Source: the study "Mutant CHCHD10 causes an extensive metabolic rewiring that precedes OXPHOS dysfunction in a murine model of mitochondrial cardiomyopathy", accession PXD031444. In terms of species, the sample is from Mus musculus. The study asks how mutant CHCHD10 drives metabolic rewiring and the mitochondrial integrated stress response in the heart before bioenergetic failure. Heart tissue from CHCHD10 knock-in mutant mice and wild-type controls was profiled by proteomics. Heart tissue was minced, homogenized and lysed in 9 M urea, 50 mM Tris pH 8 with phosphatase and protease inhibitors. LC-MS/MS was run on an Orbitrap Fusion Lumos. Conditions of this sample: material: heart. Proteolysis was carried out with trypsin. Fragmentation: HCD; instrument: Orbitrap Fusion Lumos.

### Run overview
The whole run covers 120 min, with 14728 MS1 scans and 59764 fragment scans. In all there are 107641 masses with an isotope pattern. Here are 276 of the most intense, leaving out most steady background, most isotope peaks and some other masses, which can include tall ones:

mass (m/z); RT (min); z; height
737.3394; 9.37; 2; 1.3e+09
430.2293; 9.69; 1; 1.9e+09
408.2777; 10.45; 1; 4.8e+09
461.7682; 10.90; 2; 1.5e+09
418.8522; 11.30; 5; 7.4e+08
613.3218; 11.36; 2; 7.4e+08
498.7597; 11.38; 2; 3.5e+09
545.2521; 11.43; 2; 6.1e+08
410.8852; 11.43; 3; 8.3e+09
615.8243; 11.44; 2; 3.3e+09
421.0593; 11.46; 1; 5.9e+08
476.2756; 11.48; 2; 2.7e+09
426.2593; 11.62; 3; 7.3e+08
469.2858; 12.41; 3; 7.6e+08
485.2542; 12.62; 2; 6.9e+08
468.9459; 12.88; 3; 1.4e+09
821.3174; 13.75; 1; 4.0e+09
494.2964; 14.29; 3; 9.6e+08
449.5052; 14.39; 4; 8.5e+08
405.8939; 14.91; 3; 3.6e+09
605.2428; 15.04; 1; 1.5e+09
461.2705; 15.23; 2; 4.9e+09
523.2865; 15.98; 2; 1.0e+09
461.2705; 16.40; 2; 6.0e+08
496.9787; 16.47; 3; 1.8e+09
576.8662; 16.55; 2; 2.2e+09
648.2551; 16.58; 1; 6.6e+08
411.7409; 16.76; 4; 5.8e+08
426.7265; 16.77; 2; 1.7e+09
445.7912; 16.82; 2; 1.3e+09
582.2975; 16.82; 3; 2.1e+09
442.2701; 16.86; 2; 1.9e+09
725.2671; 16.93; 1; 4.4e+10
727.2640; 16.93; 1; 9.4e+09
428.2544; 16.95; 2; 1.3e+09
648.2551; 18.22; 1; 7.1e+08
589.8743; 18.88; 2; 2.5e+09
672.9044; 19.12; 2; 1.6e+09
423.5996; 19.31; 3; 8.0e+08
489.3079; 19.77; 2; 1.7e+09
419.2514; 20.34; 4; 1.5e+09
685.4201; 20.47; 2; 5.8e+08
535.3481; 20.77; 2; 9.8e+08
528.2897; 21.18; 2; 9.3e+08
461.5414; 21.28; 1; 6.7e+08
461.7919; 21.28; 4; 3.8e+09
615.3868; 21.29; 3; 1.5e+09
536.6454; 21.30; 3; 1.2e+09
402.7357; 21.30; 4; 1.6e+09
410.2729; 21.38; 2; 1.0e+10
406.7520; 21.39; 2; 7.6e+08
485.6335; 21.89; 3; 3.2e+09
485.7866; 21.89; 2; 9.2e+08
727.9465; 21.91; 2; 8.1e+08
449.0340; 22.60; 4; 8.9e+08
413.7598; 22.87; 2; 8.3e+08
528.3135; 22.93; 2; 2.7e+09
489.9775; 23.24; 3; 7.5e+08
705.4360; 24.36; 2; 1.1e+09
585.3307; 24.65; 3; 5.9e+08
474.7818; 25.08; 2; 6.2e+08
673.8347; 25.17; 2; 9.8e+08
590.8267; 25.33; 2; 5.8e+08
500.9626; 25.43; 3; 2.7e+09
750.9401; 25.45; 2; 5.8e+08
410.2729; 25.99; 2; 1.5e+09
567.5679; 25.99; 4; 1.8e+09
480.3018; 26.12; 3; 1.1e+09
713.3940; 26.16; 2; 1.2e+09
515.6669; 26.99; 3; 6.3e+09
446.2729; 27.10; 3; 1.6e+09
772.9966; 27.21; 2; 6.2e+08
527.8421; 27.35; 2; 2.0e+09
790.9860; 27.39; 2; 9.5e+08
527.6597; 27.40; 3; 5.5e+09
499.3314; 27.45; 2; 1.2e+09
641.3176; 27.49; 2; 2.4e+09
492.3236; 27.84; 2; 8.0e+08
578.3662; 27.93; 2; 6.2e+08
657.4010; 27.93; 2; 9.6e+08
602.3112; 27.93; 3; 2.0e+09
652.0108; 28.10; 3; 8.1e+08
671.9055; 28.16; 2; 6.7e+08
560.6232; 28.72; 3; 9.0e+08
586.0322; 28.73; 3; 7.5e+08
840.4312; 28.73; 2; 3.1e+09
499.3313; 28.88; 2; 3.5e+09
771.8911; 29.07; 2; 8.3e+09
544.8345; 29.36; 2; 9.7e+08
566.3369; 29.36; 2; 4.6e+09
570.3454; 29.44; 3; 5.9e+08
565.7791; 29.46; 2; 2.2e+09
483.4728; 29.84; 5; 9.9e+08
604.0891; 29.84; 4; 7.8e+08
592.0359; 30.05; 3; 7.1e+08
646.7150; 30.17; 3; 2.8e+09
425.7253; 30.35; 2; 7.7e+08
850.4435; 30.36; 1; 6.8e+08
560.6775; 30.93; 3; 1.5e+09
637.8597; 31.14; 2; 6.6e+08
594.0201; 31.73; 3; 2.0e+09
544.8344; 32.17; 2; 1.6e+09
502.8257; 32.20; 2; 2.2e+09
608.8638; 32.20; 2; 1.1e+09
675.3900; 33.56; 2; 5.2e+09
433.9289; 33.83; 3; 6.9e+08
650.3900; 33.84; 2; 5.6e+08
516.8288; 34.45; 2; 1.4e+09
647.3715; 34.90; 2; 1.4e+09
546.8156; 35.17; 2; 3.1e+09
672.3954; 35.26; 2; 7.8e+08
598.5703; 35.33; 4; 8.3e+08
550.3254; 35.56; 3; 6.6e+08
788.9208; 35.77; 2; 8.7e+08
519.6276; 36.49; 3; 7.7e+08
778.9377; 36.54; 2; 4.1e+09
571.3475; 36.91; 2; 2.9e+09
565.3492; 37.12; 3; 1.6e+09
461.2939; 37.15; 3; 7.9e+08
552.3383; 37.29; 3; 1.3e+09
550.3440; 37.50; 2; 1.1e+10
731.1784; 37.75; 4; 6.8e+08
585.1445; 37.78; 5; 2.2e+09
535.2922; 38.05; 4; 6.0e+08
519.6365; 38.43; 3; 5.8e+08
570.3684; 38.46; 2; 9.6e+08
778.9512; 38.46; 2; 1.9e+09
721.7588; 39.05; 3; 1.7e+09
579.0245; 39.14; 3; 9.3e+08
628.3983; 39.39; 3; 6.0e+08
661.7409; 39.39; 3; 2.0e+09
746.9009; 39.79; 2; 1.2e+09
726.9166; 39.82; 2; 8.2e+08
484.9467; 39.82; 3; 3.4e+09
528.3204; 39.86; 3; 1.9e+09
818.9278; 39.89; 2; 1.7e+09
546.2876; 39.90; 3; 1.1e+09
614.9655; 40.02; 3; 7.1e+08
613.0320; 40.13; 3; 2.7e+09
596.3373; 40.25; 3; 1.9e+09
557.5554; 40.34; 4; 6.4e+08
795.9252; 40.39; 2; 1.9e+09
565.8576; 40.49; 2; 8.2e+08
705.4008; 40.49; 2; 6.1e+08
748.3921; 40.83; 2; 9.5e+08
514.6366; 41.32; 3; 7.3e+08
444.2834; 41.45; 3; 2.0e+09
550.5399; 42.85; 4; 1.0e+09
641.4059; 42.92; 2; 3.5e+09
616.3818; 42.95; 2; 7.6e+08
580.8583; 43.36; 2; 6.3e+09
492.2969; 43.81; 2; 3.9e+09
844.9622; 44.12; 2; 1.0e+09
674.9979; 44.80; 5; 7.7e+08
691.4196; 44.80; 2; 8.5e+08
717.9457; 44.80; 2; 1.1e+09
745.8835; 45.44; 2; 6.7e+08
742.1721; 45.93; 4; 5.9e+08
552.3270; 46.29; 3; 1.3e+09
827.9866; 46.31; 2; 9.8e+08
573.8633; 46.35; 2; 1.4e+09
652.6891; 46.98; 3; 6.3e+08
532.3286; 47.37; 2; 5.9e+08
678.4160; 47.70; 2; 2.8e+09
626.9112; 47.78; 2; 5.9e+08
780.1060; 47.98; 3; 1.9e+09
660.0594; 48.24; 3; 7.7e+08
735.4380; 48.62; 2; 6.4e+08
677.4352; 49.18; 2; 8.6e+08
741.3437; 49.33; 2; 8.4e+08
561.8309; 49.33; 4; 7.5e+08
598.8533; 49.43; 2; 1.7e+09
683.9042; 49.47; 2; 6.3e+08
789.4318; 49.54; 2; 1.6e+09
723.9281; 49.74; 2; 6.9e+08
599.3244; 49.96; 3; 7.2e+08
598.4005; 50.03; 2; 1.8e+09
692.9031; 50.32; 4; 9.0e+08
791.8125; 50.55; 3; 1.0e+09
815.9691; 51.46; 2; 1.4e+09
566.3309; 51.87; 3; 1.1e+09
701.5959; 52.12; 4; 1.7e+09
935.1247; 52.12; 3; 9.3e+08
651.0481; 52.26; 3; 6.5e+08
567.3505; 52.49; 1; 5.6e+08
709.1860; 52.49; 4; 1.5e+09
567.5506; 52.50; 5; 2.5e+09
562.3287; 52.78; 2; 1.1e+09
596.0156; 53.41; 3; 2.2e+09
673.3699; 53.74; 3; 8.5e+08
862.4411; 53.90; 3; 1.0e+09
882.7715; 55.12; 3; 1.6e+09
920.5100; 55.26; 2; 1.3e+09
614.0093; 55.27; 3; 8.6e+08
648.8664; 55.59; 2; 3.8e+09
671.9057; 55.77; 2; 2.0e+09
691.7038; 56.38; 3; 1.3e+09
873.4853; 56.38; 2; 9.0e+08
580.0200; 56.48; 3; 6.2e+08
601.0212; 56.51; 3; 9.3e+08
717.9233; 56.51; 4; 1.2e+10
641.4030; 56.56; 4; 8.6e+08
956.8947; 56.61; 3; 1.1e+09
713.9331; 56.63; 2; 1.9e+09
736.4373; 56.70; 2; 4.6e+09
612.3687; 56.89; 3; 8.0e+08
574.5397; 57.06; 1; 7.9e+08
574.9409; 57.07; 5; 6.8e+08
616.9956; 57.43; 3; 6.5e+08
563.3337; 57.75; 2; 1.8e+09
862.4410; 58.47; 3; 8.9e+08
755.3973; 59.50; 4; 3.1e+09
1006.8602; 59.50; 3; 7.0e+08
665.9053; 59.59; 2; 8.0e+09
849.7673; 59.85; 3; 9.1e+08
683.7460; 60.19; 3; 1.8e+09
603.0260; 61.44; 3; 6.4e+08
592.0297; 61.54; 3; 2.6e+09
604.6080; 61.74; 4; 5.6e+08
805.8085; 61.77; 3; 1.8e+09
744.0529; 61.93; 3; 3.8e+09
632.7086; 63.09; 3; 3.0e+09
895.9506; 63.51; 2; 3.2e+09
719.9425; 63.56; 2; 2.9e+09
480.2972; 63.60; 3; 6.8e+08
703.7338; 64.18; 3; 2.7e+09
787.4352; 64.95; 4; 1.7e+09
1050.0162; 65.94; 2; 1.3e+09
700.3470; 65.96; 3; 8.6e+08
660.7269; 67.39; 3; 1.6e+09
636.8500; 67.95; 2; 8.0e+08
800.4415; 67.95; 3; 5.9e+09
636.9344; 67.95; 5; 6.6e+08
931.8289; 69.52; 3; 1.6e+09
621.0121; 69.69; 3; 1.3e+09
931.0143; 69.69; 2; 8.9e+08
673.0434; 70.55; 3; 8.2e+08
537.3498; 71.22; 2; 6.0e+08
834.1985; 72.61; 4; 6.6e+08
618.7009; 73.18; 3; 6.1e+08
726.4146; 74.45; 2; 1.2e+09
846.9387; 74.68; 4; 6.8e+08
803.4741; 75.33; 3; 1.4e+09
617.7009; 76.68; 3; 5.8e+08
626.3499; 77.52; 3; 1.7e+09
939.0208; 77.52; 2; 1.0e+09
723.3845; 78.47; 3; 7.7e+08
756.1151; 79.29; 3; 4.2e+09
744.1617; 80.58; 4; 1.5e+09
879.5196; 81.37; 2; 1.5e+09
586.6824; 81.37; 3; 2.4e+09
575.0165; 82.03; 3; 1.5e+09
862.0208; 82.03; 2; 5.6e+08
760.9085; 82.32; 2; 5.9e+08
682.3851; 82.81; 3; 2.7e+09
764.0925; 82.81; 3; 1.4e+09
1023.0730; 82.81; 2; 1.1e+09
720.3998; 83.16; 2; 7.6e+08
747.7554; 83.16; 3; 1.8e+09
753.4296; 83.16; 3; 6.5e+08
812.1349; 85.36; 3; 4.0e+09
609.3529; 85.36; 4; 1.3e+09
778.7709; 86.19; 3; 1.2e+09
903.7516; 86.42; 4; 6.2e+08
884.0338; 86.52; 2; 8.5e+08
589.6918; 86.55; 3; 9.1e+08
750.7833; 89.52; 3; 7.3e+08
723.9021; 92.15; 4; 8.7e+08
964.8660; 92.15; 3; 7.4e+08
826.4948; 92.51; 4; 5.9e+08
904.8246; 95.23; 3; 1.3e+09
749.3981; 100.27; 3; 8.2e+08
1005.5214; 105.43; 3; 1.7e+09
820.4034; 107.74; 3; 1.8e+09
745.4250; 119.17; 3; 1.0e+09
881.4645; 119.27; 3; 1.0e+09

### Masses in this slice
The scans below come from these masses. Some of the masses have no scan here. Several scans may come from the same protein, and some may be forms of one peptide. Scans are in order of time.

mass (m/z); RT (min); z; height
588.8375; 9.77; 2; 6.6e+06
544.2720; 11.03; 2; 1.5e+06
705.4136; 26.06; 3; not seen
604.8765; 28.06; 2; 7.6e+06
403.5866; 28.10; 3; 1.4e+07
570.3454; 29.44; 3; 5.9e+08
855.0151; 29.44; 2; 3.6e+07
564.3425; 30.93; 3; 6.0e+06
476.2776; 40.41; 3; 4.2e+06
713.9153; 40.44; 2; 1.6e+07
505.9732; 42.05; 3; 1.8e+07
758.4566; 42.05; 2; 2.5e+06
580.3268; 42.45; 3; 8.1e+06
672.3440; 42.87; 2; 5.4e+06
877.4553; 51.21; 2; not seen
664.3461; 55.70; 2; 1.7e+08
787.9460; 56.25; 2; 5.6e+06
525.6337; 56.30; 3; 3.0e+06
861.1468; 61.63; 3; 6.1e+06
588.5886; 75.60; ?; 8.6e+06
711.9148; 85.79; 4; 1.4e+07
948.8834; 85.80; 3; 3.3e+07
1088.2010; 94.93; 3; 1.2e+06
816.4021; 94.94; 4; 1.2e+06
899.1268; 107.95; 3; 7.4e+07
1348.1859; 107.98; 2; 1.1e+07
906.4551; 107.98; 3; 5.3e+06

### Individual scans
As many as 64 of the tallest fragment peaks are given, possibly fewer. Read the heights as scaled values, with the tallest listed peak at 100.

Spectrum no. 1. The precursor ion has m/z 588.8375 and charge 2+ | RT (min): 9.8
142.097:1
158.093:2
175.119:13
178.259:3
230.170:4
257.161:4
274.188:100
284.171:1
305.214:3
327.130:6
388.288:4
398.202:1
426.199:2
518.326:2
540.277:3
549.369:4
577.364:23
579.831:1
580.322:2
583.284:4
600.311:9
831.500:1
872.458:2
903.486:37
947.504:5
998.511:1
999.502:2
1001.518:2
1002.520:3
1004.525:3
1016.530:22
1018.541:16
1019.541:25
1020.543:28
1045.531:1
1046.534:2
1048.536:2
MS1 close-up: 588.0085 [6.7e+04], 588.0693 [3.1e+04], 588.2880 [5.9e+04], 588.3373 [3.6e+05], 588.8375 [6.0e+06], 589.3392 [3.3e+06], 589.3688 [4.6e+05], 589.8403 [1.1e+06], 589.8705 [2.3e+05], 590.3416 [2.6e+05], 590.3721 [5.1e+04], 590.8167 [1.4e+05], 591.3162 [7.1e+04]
Likeliest peptide: SGK[TMTpro]PGGDVR, probability 0.45
Matched peaks:
mz,ion
158.093,y1-NH3
175.119,y1
257.161,y2-NH3
274.188,y2
305.214,intact tag
327.130,internal PGGD
426.199,internal PGGDV
549.369,a3
577.364,b3
579.831,parent-H2O 2+
580.322,parent-NH3 2+
583.284,y6-NH3
600.311,y6
903.486,b7

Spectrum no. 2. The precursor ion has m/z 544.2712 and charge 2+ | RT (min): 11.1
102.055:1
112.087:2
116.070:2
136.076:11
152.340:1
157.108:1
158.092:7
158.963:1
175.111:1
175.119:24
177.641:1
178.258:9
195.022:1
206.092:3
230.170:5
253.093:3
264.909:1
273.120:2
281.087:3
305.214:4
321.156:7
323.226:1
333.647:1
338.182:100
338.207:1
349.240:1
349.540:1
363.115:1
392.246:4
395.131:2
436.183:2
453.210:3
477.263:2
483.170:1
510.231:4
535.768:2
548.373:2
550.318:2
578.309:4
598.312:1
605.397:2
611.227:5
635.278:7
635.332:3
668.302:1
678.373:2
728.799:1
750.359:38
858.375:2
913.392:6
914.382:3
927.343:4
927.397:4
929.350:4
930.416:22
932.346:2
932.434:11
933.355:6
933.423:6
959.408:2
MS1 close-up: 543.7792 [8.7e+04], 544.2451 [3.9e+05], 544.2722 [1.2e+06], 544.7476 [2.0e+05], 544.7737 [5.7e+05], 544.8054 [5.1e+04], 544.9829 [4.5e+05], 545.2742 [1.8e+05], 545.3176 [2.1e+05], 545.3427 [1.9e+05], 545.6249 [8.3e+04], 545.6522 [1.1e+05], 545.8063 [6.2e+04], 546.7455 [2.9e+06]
Likeliest peptide: [TMTpro]-SGEGDYR, probability 0.99
Matched peaks:
mz,ion
102.055,immonium E
112.087,immonium R-NH3
136.076,immonium Y
157.108,y1-H2O
158.092,y1-NH3
175.119,y1
305.214,intact tag
321.156,y2-NH3
338.182,y2
392.246,b1
436.183,y3-NH3
453.210,y3
510.231,y4
550.318,a3
578.309,b3
635.332,b4
750.359,b5

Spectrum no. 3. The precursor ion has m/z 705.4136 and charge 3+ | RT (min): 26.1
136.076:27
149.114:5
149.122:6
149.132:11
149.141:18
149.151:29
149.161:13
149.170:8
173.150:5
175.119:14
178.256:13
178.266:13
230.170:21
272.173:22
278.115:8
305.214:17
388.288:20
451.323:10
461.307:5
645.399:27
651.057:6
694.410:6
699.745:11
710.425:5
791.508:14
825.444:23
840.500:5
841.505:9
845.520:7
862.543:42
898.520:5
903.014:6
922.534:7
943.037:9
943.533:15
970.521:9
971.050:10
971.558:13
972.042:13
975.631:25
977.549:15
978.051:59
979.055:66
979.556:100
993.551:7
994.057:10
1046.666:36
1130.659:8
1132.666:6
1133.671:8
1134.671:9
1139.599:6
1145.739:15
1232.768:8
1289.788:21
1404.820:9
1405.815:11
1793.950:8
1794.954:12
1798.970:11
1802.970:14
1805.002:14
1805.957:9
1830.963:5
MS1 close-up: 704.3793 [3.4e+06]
Likeliest peptide: YNK[TMTpro]DGSVAIASK[TMTpro]PR, probability 0.99
Matched peaks:
mz,ion
136.076,immonium Y
175.119,y1
272.173,y2
278.115,b2
305.214,intact tag
645.399,y10 2+
651.057,y13 3+
699.745,parent-NH3 3+
791.508,y4
825.444,b4
845.520,y5-NH3
862.543,y5
975.631,y6
1046.666,y7
1139.599,b8
1145.739,y8
1232.768,y9
1289.788,y10
1404.820,y11
1405.815,y11 isotope

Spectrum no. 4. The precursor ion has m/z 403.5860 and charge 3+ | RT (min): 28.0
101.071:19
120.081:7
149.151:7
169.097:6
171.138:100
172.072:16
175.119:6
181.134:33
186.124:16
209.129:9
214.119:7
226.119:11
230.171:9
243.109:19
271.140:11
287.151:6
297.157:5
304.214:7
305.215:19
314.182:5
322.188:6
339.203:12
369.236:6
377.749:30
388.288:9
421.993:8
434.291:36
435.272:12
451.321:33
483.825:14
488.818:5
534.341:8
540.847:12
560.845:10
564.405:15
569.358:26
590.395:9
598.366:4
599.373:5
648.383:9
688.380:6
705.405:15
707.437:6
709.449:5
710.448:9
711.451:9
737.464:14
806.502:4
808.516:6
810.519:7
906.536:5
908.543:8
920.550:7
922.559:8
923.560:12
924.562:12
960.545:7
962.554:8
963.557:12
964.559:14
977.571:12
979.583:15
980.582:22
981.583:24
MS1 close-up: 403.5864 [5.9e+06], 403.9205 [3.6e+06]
Likeliest peptide: AGNVIFRK[TMTpro], probability 0.99
Matched peaks:
mz,ion
101.071,a2
120.081,immonium F
243.109,b3
271.140,internal GNV
304.214,y2 2+
305.215,intact tag
369.236,y3-NH3 2+
377.749,y3 2+
434.291,y4 2+
451.321,y1
483.825,y5 2+
540.847,y6 2+
560.845,y7-NH3 2+
569.358,y7 2+
590.395,y2-NH3
737.464,y3-NH3

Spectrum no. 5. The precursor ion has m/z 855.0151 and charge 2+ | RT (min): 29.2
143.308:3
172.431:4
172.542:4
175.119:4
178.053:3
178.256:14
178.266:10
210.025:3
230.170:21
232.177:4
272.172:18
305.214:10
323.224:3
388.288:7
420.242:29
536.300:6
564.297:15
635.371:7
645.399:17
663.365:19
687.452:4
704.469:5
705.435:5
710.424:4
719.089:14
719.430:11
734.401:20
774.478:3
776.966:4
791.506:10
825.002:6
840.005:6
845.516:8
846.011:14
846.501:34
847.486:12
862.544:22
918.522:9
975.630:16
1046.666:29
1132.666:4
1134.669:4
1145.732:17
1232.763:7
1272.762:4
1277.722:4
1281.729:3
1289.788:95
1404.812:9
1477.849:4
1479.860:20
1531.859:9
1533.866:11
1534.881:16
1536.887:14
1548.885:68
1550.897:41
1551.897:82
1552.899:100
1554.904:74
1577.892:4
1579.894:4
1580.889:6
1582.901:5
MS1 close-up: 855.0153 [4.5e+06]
Against scan 3, this peptide measures about 405.20 Da lighter. Recurring here: scan 3's y4, y5, y6, y7, y8, y9, y10 and y10 2+. Shifted by that mass: that scan's b4 to 420.242 (b1 here), b8 to 734.401 (b5 here).
Likeliest peptide: [TMTpro]-DGSVAIASK[TMTpro]PR, probability 0.99
Matched peaks:
mz,ion
175.119,y1
272.172,y2
305.214,intact tag
420.242,b1
536.300,a3
564.297,b3
635.371,a4
645.399,y10 2+
663.365,b4
687.452,y3-NH3
704.469,y3
710.424,b9-H2O 2+
719.430,b9 2+
734.401,b5
774.478,y4-NH3
791.506,y4
845.516,y5-NH3
846.011,parent-H2O 2+
846.501,parent-NH3 2+
847.486,b6
862.544,y5
918.522,b7
975.630,y6
1046.666,y7
1145.732,y8
1232.763,y9
1272.762,y10-NH3
1289.788,y10

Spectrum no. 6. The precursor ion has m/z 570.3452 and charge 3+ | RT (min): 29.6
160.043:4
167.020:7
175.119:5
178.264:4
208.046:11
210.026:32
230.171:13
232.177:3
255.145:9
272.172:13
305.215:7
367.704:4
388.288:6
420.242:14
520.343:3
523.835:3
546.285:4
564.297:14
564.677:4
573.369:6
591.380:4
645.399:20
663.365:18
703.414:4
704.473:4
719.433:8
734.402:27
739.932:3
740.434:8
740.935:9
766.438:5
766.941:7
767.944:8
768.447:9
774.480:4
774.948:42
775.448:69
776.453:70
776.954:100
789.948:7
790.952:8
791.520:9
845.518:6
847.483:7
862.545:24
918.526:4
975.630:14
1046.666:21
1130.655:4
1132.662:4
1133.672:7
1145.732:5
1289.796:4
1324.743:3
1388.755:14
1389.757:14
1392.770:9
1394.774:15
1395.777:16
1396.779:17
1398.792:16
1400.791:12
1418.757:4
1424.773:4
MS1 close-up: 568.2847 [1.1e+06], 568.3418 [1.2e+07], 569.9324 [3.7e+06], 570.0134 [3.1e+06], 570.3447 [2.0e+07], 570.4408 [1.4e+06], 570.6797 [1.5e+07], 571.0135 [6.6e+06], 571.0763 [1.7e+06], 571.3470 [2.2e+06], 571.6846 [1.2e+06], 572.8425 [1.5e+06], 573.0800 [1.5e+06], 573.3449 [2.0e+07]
Same neutral mass as scan 5, in a different charge state and at about the same time. Shared peaks include that scan's y2, y3, y5, y6, y7, y8, y10 and y10 2+.
Likeliest peptide: [TMTpro]-DGSVAIASK[TMTpro]PR, probability 0.99
Matched peaks:
mz,ion
175.119,y1
255.145,y2-NH3
272.172,y2
305.215,intact tag
420.242,b1
523.835,y7 2+
546.285,b3-H2O
564.297,b3
573.369,y8 2+
591.380,internal ASK[TMTpro]
645.399,y10 2+
663.365,b4
704.473,y3
719.433,b9 2+
734.402,b5
774.480,y4-NH3
845.518,y5-NH3
847.483,b6
862.545,y5
918.526,b7
975.630,y6
1046.666,y7
1145.732,y8
1289.796,y10

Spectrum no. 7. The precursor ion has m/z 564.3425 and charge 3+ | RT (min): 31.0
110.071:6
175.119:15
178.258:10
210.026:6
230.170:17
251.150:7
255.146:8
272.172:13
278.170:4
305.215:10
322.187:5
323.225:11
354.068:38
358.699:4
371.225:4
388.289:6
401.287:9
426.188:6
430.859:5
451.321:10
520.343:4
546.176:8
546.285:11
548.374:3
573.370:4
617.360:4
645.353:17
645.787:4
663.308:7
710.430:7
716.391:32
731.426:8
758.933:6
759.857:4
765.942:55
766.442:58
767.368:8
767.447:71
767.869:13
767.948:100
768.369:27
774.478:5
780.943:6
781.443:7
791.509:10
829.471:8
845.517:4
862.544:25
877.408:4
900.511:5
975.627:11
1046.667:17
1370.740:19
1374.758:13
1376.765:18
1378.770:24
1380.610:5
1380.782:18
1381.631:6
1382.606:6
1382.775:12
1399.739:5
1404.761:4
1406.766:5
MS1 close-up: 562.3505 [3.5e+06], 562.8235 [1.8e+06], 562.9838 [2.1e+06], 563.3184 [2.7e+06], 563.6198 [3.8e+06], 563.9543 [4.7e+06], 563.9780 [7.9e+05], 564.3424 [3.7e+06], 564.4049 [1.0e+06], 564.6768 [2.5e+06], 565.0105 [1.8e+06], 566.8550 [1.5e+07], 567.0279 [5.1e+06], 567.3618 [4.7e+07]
Against scan 6, this peptide measures about 18.01 Da lighter. The peaks in common include that scan's y1, y2, y5, y6, y7 and y8 2+. Shifted by that mass: that scan's b3 to 546.285, b4 to 645.353, b5 to 716.391, b6 to 829.471, b7 to 900.511.
Likeliest peptide: [TMTpro]-D[Dehydrated]GSVAIASK[TMTpro]PR, probability 0.55; alternatively [TMTpro]-DGS[Dehydrated]VAIASK[TMTpro]PR, probability 0.35
Matched peaks (best match):
mz,ion
175.119,y1
255.146,y2-NH3
272.172,y2
305.215,intact tag
546.285,b3
573.370,y8 2+
617.360,a4
645.353,b4
710.430,b9 2+
716.391,b5
774.478,y4-NH3
791.509,y4
829.471,b6
845.517,y5-NH3
862.544,y5
900.511,b7
975.627,y6
1046.667,y7

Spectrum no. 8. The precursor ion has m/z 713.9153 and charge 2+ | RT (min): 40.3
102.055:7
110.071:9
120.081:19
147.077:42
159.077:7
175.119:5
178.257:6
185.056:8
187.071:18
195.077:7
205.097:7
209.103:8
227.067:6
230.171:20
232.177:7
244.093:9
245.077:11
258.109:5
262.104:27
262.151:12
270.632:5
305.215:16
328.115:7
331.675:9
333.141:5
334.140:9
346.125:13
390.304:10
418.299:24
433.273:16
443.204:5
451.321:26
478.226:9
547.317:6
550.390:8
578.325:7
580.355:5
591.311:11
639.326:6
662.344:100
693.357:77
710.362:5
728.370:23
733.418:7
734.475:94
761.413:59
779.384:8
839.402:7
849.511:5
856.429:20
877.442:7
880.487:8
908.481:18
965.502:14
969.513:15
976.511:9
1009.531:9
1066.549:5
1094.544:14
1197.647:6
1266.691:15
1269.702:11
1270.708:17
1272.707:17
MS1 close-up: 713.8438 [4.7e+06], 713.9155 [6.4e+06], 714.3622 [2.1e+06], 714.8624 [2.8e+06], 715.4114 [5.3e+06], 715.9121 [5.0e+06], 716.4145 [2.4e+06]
Likeliest peptide: [TMTpro]-LC[Carbamidomethyl]DPSVK[TMTpro], probability 0.95
Matched peaks:
mz,ion
305.215,intact tag
390.304,a1
418.299,b1
451.321,y1
550.390,y2
578.325,b2
693.357,b3
734.475,y4
877.442,b5
976.511,b6
1009.531,y6

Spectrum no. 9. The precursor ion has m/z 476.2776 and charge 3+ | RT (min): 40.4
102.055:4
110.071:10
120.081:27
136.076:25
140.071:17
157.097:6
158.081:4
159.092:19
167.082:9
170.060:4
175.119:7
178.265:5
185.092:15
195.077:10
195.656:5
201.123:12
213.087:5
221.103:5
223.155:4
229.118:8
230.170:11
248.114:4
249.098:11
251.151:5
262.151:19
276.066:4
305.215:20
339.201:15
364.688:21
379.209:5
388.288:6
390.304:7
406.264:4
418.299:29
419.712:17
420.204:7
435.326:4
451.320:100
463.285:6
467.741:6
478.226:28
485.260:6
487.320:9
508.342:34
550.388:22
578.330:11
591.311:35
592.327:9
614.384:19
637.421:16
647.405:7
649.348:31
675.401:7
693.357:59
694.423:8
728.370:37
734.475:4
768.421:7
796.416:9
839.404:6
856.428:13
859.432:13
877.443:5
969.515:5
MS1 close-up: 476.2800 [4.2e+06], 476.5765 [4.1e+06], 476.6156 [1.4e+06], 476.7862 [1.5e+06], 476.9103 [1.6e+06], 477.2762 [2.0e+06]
The same neutral mass as scan 8, at another charge and at about the same time. The peaks in common include that scan's b1, b2, b3, b5, y1, y2 and y4.
Likeliest peptide: [TMTpro]-LC[Carbamidomethyl]DPSVK[TMTpro], probability 0.95
Matched peaks:
mz,ion
305.215,intact tag
390.304,a1
418.299,b1
451.320,y1
550.388,y2
578.330,b2
637.421,y3
693.357,b3
734.475,y4
859.432,b5-H2O
877.443,b5

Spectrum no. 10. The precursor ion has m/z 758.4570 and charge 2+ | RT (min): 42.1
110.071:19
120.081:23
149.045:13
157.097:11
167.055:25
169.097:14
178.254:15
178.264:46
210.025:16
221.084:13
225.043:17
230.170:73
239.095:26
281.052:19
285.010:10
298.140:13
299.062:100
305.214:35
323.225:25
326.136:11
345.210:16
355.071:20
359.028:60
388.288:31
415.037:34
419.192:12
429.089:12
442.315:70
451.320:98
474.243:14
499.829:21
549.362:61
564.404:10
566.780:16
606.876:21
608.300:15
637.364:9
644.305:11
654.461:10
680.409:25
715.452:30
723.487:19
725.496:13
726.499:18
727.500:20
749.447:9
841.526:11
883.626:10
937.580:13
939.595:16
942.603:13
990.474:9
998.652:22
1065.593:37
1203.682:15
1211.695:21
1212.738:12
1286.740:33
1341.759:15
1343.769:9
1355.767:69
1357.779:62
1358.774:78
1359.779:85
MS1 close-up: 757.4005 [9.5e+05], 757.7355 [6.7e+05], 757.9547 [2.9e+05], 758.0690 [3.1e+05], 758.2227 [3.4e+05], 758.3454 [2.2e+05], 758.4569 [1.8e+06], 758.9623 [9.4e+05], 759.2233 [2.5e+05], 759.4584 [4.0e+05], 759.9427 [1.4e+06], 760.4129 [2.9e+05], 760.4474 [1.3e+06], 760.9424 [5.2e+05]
Likeliest peptide: GVFDVDK[TMTpro]K[TMTpro], probability 0.99
Matched peaks:
mz,ion
120.081,immonium F
157.097,b2
305.214,intact tag
419.192,b4
451.320,y1
549.362,y4 2+
606.876,y5 2+
680.409,y6 2+
749.447,parent-H2O 2+
883.626,y2
998.652,y3
1065.593,b7
1212.738,y5

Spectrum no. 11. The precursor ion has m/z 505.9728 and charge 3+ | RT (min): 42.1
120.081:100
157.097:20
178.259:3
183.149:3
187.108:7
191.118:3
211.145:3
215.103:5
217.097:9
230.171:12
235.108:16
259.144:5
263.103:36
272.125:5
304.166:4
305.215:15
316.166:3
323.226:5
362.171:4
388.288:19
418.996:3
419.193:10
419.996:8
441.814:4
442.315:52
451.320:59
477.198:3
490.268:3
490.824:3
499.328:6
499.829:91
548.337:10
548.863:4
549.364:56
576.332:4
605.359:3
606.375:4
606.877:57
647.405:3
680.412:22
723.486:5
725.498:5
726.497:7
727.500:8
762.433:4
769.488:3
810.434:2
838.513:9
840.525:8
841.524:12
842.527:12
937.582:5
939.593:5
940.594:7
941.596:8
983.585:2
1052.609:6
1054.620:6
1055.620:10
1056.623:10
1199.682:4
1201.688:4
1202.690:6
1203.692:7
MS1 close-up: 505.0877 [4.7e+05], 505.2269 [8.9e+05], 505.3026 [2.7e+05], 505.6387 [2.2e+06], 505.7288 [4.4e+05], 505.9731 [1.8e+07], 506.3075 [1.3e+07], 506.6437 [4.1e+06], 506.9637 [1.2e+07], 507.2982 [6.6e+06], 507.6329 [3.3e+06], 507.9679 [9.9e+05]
Same neutral mass as scan 10, in a different charge state and at about the same time. The peaks in common include scan 10's b2, b4, y1, y4 2+, y5 2+ and y6 2+.
Likeliest peptide: GVFDVDK[TMTpro]K[TMTpro], probability 0.99
Matched peaks:
mz,ion
120.081,immonium F
157.097,b2
187.108,internal DV-CO
215.103,internal DV
235.108,internal FD-CO
263.103,internal FD
304.166,b3
305.215,intact tag
362.171,internal VFD
419.193,b4
442.315,y2 2+
451.320,y1
477.198,internal FDVD
490.824,y3-H2O 2+
499.829,y3 2+
548.337,internal DK[TMTpro]
549.364,y4 2+
606.877,y5 2+
647.405,internal VDK[TMTpro]
680.412,y6 2+
762.433,internal DVDK[TMTpro]

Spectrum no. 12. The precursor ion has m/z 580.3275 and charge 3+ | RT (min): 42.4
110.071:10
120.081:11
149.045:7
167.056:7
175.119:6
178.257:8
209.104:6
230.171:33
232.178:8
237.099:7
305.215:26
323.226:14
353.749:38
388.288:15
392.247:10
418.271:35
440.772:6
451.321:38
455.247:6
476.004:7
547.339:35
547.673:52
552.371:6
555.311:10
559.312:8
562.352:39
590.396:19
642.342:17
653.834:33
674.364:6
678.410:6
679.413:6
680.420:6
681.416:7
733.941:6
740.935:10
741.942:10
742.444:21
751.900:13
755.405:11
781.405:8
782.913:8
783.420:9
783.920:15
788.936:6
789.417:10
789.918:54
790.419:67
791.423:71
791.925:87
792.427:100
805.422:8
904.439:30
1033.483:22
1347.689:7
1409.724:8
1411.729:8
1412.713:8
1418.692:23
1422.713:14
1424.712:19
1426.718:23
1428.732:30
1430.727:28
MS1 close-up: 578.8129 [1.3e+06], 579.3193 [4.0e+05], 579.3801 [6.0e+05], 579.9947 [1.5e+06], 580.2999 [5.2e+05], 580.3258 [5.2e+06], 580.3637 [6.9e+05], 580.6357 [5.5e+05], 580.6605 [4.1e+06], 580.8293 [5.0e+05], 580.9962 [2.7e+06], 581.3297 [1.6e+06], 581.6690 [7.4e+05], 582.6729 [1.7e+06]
Likeliest peptide: [TMTpro]-SYSFDEVRK[TMTpro], probability 0.99
Matched peaks:
mz,ion
120.081,immonium F
305.215,intact tag
353.749,y3 2+
392.247,b1
418.271,y4 2+
451.321,y1
555.311,b2
590.396,y2-NH3
642.342,b3
674.364,y8 2+
789.417,b4
904.439,b5
1033.483,b6

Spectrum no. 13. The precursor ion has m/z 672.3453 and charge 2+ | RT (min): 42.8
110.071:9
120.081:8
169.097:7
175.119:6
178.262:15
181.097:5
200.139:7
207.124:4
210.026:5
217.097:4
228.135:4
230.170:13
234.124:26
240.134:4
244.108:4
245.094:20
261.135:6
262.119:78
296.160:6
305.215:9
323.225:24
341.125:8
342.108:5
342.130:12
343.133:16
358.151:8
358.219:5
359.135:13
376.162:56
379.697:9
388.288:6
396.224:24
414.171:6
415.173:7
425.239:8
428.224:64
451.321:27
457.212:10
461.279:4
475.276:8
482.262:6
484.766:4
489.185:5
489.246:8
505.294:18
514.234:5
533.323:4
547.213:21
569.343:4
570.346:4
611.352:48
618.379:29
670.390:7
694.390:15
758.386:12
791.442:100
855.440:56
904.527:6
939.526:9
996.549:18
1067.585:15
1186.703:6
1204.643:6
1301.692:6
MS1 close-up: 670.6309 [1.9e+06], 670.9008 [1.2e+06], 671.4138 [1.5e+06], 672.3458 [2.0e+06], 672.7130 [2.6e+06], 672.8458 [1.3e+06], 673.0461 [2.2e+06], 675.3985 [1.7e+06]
Likeliest peptide: NFNLPM[Oxidation]C[Carbamidomethyl]K[TMTpro], probability 0.99
Matched peaks:
mz,ion
120.081,immonium F
200.139,internal NL-CO
228.135,internal NL
234.124,a2
244.108,b2-H2O
245.094,b2-NH3
262.119,b2
305.215,intact tag
358.151,b3-H2O
359.135,b3-NH3
376.162,b3
396.224,y4-CH4SO 2+
428.224,y4 2+
451.321,y1
484.766,y5 2+
489.246,b4
611.352,y2
694.390,y3-CH4SO
758.386,y3
791.442,y4-CH4SO
855.440,y4
904.527,y5-CH4SO

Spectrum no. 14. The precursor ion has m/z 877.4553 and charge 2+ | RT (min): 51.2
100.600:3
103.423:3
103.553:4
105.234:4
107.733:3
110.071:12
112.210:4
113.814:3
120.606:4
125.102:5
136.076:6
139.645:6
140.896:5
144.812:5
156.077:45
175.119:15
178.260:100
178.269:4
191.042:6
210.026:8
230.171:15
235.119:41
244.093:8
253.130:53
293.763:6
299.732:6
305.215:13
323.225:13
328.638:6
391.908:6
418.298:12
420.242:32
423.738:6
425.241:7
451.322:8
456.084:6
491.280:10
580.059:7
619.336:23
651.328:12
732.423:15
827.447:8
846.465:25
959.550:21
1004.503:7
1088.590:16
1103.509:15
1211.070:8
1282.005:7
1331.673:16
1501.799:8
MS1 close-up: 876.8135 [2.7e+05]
Likeliest peptide: [TMTpro]-N[Deamidated]AQLNIEQDVAPH, probability 0.99
Matched peaks:
mz,ion
110.071,immonium H
156.077,y1
235.119,y2-H2O
244.093,internal QD
253.130,y2
305.215,intact tag
420.242,b1
491.280,b2
619.336,b3
732.423,b4
846.465,b5
959.550,b6
1088.590,b7
1331.673,b9

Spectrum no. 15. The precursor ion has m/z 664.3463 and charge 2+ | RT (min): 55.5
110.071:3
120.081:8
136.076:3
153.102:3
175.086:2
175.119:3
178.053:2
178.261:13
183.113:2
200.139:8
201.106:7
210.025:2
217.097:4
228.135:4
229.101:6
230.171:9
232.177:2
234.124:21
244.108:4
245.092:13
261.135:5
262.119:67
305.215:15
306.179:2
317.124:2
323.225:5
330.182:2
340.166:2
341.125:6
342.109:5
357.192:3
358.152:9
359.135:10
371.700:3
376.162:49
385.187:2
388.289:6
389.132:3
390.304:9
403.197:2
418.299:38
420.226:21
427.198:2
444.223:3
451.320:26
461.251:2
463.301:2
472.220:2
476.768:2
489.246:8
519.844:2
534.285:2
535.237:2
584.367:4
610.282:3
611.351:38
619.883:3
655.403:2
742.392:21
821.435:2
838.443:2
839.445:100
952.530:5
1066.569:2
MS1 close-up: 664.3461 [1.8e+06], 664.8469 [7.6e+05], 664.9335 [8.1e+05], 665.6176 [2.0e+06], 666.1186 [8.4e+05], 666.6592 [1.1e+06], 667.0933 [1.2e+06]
Relative to scan 13, this peptide measures about 16.00 Da lighter. The peaks in common include scan 13's b2, b3, b4, y1 and y2. Moved by the same mass, divided by the ion's charge: scan 13's y3 to 742.392, y4 to 839.445, y4 2+ to 420.226, y5 2+ to 476.768.
Likeliest peptide: NFNLPMC[Carbamidomethyl]K[TMTpro], probability 0.99
Matched peaks:
mz,ion
120.081,immonium F
200.139,internal NL-CO
201.106,internal PM-CO
228.135,internal NL
229.101,internal PM
234.124,a2
244.108,b2-H2O
245.092,b2-NH3
262.119,b2
305.215,intact tag
358.152,b3-H2O
359.135,b3-NH3
376.162,b3
389.132,internal PMC[Carbamidomethyl]
420.226,y4 2+
451.320,y1
461.251,a4
472.220,b4-NH3
476.768,y5 2+
489.246,b4
611.351,y2
742.392,y3
821.435,y4-H2O
839.445,y4
952.530,y5
1066.569,y6

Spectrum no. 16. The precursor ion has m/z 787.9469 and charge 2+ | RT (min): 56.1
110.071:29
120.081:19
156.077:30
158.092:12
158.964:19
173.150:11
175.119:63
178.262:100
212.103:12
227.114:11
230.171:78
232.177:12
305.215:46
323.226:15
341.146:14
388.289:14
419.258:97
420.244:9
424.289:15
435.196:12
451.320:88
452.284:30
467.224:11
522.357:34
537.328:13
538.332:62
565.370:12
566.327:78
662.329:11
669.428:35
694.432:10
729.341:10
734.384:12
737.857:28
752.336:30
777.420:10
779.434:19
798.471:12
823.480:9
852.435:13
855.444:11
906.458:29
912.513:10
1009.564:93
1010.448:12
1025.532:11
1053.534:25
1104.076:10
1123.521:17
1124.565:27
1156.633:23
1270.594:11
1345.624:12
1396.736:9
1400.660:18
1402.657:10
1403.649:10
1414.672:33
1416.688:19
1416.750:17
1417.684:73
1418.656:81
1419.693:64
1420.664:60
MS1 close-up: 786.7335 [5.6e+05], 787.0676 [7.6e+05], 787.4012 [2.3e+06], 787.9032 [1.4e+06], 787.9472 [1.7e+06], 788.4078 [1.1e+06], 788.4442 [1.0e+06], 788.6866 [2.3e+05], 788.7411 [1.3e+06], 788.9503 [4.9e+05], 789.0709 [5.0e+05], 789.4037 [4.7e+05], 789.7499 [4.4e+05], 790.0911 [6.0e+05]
Likeliest peptide: [TMTpro]-NFPNEFAK[TMTpro], probability 0.99
Matched peaks:
mz,ion
120.081,immonium F
305.215,intact tag
341.146,internal PNE
419.258,b1
451.320,y1
522.357,y2
538.332,a2
566.327,b2
669.428,y3
777.420,b4
779.434,parent-NH3 2+
798.471,y4
906.458,b5
912.513,y5
1009.564,y6
1025.532,a6
1053.534,b6
1124.565,b7
1156.633,y7

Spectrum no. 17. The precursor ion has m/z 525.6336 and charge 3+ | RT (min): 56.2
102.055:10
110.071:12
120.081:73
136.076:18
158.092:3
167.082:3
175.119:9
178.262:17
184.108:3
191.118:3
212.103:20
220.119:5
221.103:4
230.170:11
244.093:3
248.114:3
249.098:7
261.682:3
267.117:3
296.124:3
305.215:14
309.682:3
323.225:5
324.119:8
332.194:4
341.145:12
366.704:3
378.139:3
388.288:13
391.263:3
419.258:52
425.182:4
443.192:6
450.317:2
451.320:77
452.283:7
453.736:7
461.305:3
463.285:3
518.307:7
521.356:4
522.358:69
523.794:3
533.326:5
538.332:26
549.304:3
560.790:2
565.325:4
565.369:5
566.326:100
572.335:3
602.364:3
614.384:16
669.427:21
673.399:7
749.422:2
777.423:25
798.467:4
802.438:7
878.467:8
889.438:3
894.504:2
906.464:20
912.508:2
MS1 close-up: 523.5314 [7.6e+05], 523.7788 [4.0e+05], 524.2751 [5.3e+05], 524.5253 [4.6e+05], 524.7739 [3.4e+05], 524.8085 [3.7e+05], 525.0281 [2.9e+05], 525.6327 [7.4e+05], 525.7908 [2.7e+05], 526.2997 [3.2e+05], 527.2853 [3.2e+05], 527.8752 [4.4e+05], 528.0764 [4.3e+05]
Same neutral mass as scan 16, in a different charge state and at about the same time. Shared peaks include scan 16's b2, b4, b5, y1, y2, y3, y4 and y5.
Likeliest peptide: [TMTpro]-NFPNEFAK[TMTpro], probability 0.99
Matched peaks:
mz,ion
102.055,immonium E
120.081,immonium F
184.108,internal PN-CO
212.103,internal PN
244.093,internal NE
261.682,y2 2+
305.215,intact tag
341.145,internal PNE
391.263,a1
419.258,b1
451.320,y1
522.358,y2
538.332,a2
549.304,b2-NH3
566.326,b2
669.427,y3
749.422,a4
777.423,b4
798.467,y4
878.467,a5
889.438,b5-NH3
894.504,y5-H2O
906.464,b5
912.508,y5

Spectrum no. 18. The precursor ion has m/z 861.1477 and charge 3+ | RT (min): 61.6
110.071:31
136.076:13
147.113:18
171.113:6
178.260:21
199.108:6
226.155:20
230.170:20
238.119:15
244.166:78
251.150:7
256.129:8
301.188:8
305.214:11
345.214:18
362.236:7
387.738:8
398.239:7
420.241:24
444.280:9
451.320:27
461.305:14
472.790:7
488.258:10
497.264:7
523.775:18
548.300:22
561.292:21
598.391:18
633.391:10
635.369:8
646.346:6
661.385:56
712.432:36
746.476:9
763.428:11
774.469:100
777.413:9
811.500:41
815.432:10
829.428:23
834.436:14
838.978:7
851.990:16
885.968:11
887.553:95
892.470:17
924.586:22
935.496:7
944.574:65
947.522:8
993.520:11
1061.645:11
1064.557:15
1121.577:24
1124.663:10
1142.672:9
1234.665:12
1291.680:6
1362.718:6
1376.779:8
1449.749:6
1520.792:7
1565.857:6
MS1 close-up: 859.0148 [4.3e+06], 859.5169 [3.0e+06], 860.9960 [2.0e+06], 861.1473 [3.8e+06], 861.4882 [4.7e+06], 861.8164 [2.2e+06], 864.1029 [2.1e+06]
Likeliest peptide: [TMTpro]-GVSSQETAGIGASAHLVNFK[TMTpro], probability 0.99
Matched peaks:
mz,ion
110.071,immonium H
305.214,intact tag
362.236,b1
451.320,y1
461.305,b2
598.391,y2
635.369,b4
712.432,y3
763.428,b5
811.500,y4
829.428,b15 2+
885.968,b16 2+
892.470,b6
924.586,y5
935.496,b17 2+
993.520,b7
1061.645,y6
1064.557,b8
1121.577,b9
1234.665,b10
1291.680,b11
1362.718,b12
1449.749,b13
1520.792,b14

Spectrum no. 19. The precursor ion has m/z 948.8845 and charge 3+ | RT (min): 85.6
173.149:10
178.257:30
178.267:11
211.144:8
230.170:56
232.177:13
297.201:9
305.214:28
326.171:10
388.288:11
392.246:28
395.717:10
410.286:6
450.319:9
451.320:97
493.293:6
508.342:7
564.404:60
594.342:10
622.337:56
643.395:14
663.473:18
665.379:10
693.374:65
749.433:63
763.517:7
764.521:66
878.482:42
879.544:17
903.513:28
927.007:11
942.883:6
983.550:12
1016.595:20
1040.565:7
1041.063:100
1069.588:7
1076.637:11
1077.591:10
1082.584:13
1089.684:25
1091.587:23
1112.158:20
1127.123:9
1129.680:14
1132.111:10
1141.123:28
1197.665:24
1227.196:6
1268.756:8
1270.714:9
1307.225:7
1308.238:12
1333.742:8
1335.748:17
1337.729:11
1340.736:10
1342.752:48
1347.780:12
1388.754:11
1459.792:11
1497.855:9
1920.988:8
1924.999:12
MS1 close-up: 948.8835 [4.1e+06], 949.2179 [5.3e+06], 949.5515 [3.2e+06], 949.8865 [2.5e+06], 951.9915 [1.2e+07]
Likeliest peptide: [TMTpro]-STEAPLIIRPDSGNPLDTVLK[TMTpro], probability 0.99
Matched peaks:
mz,ion
211.144,internal PL
305.214,intact tag
326.171,internal PLD
392.246,b1
451.320,y1
493.293,b2
564.404,y2
594.342,a3
622.337,b3
643.395,b9 2+
663.473,y3
665.379,a4
693.374,b4
749.433,b11 2+
764.521,y4
878.482,b14 2+
879.544,y5
903.513,b6
927.007,b15 2+
942.883,parent-H2O 3+
983.550,b16 2+
1016.595,b7
1041.063,b17 2+
1076.637,y17 2+
1082.584,b18-H2O 2+
1089.684,y7
1091.587,b18 2+
1112.158,y18 2+
1129.680,b8
1132.111,b19-H2O 2+
1141.123,b19 2+
1197.665,b20 2+
1227.196,y20 2+
1268.756,b9-NH3
1347.780,y10
1497.855,b11

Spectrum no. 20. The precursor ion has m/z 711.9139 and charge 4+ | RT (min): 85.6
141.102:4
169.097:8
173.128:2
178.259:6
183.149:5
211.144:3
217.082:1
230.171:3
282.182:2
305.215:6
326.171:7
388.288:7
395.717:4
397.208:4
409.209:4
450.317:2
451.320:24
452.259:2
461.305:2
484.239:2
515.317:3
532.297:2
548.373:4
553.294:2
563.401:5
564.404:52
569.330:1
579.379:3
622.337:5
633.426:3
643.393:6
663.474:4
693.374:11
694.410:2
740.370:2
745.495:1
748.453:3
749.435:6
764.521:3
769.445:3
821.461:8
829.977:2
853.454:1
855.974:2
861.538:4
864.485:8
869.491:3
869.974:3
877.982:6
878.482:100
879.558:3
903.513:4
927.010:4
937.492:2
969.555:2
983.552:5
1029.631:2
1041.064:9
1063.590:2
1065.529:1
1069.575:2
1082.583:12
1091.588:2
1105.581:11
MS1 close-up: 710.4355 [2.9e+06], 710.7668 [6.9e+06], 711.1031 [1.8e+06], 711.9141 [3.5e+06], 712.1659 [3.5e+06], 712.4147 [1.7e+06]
Same neutral mass as scan 19, at another charge and at about the same time. Recurring here: that scan's b15 2+, b16 2+, b17 2+, b18 2+, y1, y2, y3 and y4.
Likeliest peptide: [TMTpro]-STEAPLIIRPDSGNPLDTVLK[TMTpro], probability 0.99
Matched peaks:
mz,ion
141.102,internal AP-CO
169.097,internal AP
183.149,internal PL-CO
211.144,internal PL
217.082,internal DT
282.182,internal APL
305.215,intact tag
326.171,internal PLD
451.320,y1
564.404,y2
622.337,b3
643.393,b9 2+
663.474,y3
693.374,b4
749.435,b11 2+
764.521,y4
821.461,b13 2+
861.538,y5-H2O
869.974,b14-NH3 2+
878.482,b14 2+
903.513,b6
927.010,b15 2+
983.552,b16 2+
1041.064,b17 2+
1082.583,b18-H2O 2+
1091.588,b18 2+

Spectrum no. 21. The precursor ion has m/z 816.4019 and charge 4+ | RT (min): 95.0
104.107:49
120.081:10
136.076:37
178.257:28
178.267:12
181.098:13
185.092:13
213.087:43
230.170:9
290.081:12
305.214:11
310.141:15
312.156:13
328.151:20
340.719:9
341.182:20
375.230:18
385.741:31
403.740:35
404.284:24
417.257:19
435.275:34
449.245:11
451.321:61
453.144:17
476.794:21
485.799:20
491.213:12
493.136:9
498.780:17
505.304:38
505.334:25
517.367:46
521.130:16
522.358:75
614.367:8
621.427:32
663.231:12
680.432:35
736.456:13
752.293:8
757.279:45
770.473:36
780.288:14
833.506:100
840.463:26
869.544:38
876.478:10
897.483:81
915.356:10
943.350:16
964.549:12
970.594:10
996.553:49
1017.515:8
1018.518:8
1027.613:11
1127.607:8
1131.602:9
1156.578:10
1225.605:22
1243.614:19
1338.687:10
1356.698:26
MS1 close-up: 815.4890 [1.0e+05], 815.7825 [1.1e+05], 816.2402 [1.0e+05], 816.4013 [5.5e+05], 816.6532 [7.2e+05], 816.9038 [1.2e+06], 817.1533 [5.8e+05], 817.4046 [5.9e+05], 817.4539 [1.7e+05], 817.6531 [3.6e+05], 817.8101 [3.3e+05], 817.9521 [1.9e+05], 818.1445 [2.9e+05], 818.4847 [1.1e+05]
Likeliest peptide: [TMTpro]-VLYC[Carbamidomethyl]GVC[Carbamidomethyl]SLPTEYC[Carbamidomethyl]EYMPDVAK[TMTpro], probability 0.99
Matched peaks:
mz,ion
136.076,immonium Y
185.092,internal PD-CO
213.087,internal PD
290.081,internal C[Carbamidomethyl]E
305.214,intact tag
310.141,internal PTE-H2O
312.156,internal PDV
328.151,internal PTE
404.284,b1
417.257,y5 2+
451.321,y1
453.144,internal EYC[Carbamidomethyl]
491.213,internal PTEY
505.334,y2-NH3
517.367,b2
522.358,y2
621.427,y3
680.432,b3
736.456,y4
780.288,internal PTEYC[Carbamidomethyl]E
833.506,y5
840.463,b4
897.483,b5
964.549,y6
996.553,b6
1127.607,y7
1156.578,b7
1225.605,b8-H2O
1243.614,b8
1338.687,b9-H2O
1356.698,b9

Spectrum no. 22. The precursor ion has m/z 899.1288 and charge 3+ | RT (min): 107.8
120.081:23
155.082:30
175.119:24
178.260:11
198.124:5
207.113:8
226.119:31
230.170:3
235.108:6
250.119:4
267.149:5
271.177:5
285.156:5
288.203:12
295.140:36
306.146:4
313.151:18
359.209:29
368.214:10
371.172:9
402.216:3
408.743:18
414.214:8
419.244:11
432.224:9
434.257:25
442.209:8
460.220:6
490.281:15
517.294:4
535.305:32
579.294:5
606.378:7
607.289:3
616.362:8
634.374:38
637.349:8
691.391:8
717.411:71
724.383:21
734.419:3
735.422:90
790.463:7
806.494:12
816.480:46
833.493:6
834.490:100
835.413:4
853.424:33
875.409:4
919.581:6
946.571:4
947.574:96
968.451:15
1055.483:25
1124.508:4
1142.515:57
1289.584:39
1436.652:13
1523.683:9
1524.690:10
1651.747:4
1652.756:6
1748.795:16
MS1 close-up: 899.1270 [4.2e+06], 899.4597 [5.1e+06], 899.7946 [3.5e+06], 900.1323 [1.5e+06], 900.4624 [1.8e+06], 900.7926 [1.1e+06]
Likeliest peptide: [TMTpro]-ETVTVLPGASFFSSDESFAMIR, probability 0.99
Matched peaks:
mz,ion
120.081,immonium F
155.082,internal PG
175.119,y1
207.113,internal SF-CO
226.119,internal PGA
235.108,internal SF
271.177,y2-NH3
288.203,y2
306.146,internal ASF
313.151,internal PGAS
402.216,y3-NH3
419.244,y3
434.257,b1
460.220,internal PGASF
490.281,y4
517.294,b2-H2O
535.305,b2
606.378,a3
607.289,internal PGASFF
616.362,b3-H2O
634.374,b3
637.349,y5
717.411,b4-H2O
724.383,y6
735.422,b4
806.494,a5
816.480,b5-H2O
834.490,b5
835.413,y7-H2O
853.424,y7
919.581,a6
947.574,b6
968.451,y8
1055.483,y9
1124.508,y10-H2O
1142.515,y10
1289.584,y11
1436.652,y12
1523.683,y13
1524.690,y13 isotope
1651.747,y15
1652.756,y15 isotope
1748.795,y16

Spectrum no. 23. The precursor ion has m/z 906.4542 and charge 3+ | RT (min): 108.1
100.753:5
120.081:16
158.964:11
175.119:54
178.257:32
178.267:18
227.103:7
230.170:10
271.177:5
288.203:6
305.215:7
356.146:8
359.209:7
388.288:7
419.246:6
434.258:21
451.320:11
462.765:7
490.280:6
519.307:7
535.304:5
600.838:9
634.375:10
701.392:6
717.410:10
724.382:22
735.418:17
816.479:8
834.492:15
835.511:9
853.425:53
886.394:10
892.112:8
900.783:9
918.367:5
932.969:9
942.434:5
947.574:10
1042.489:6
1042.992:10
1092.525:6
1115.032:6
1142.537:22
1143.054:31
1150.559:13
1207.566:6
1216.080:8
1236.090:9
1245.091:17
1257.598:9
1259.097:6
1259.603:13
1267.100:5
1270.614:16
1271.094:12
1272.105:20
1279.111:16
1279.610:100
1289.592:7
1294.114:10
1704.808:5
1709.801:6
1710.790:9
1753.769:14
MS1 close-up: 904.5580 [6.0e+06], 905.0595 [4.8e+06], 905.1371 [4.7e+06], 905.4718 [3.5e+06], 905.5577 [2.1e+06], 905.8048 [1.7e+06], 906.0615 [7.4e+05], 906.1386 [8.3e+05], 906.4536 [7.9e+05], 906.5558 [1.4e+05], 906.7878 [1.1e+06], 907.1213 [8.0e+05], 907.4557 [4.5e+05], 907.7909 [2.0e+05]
Likeliest peptide: no peptide assigned

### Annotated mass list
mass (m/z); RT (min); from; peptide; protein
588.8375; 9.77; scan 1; SGK[TMTpro]PGGDVR (only a guess); Oxct1, if the peptide is right
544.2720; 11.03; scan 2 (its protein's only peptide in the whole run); [TMTpro]-SGEGDYR; P4ha2 (rests on one peptide)
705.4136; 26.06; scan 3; YNK[TMTpro]DGSVAIASK[TMTpro]PR; Oxct1
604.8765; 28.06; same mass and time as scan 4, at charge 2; AGNVIFRK[TMTpro]; Oxct1
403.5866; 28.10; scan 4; AGNVIFRK[TMTpro]; Oxct1
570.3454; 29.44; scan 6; [TMTpro]-DGSVAIASK[TMTpro]PR; Oxct1
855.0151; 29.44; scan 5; [TMTpro]-DGSVAIASK[TMTpro]PR; Oxct1
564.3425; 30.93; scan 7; [TMTpro]-D[Dehydrated]GSVAIASK[TMTpro]PR (site uncertain); Oxct1
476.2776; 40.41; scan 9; [TMTpro]-LC[Carbamidomethyl]DPSVK[TMTpro]; Mtarc2 (or a close relative)
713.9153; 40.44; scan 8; [TMTpro]-LC[Carbamidomethyl]DPSVK[TMTpro]; Mtarc2 (or a close relative)
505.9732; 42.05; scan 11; GVFDVDK[TMTpro]K[TMTpro]; Oxct1
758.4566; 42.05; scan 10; GVFDVDK[TMTpro]K[TMTpro]; Oxct1
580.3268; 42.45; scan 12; [TMTpro]-SYSFDEVRK[TMTpro]; Nampt
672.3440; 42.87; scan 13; NFNLPM[Oxidation]C[Carbamidomethyl]K[TMTpro]; Oxct1
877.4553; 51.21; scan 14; [TMTpro]-N[Deamidated]AQLNIEQDVAPH; Nampt
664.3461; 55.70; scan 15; NFNLPMC[Carbamidomethyl]K[TMTpro]; Oxct1
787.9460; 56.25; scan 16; [TMTpro]-NFPNEFAK[TMTpro]; Denr
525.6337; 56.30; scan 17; [TMTpro]-NFPNEFAK[TMTpro]; Denr
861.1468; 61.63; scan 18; [TMTpro]-GVSSQETAGIGASAHLVNFK[TMTpro]; Nampt
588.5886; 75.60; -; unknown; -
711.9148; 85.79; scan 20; [TMTpro]-STEAPLIIRPDSGNPLDTVLK[TMTpro]; Nampt
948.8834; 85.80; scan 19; [TMTpro]-STEAPLIIRPDSGNPLDTVLK[TMTpro]; Nampt
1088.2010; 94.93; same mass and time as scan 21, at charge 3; [TMTpro]-VLYC[Carbamidomethyl]GVC[Carbamidomethyl]SLPTEYC[Carbamidomethyl]EYMPDVAK[TMTpro]; Denr
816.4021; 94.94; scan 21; [TMTpro]-VLYC[Carbamidomethyl]GVC[Carbamidomethyl]SLPTEYC[Carbamidomethyl]EYMPDVAK[TMTpro]; Denr
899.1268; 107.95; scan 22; [TMTpro]-ETVTVLPGASFFSSDESFAMIR; Oxct1
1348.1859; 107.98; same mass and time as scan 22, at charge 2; [TMTpro]-ETVTVLPGASFFSSDESFAMIR; Oxct1
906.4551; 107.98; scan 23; unknown; -

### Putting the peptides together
- Scans 3, 4, 5, 6, 7, 10, 11, 13, 15 and 22: 6 peptides of Succinyl-CoA:3-ketoacid coenzyme A transferase 1, mitochondrial (Oxct1, Q9D0K2). These scans cover residues 174-187, 218-225, 229-236, 369-390 and 474-481 of its 520 residues. Scan 1 may belong here too.
- Scans 12, 14, 18, 19 and 20: 4 peptides of Nicotinamide phosphoribosyltransferase (Nampt, Q99KQ4). These scans cover residues 197-216, 303-323 and 470-491 of its 491 residues.
- Scans 16, 17 and 21: 2 peptides of Density-regulated protein (Denr, Q9CQJ6). These scans cover residues 31-52 and 60-67 of its 198 residues.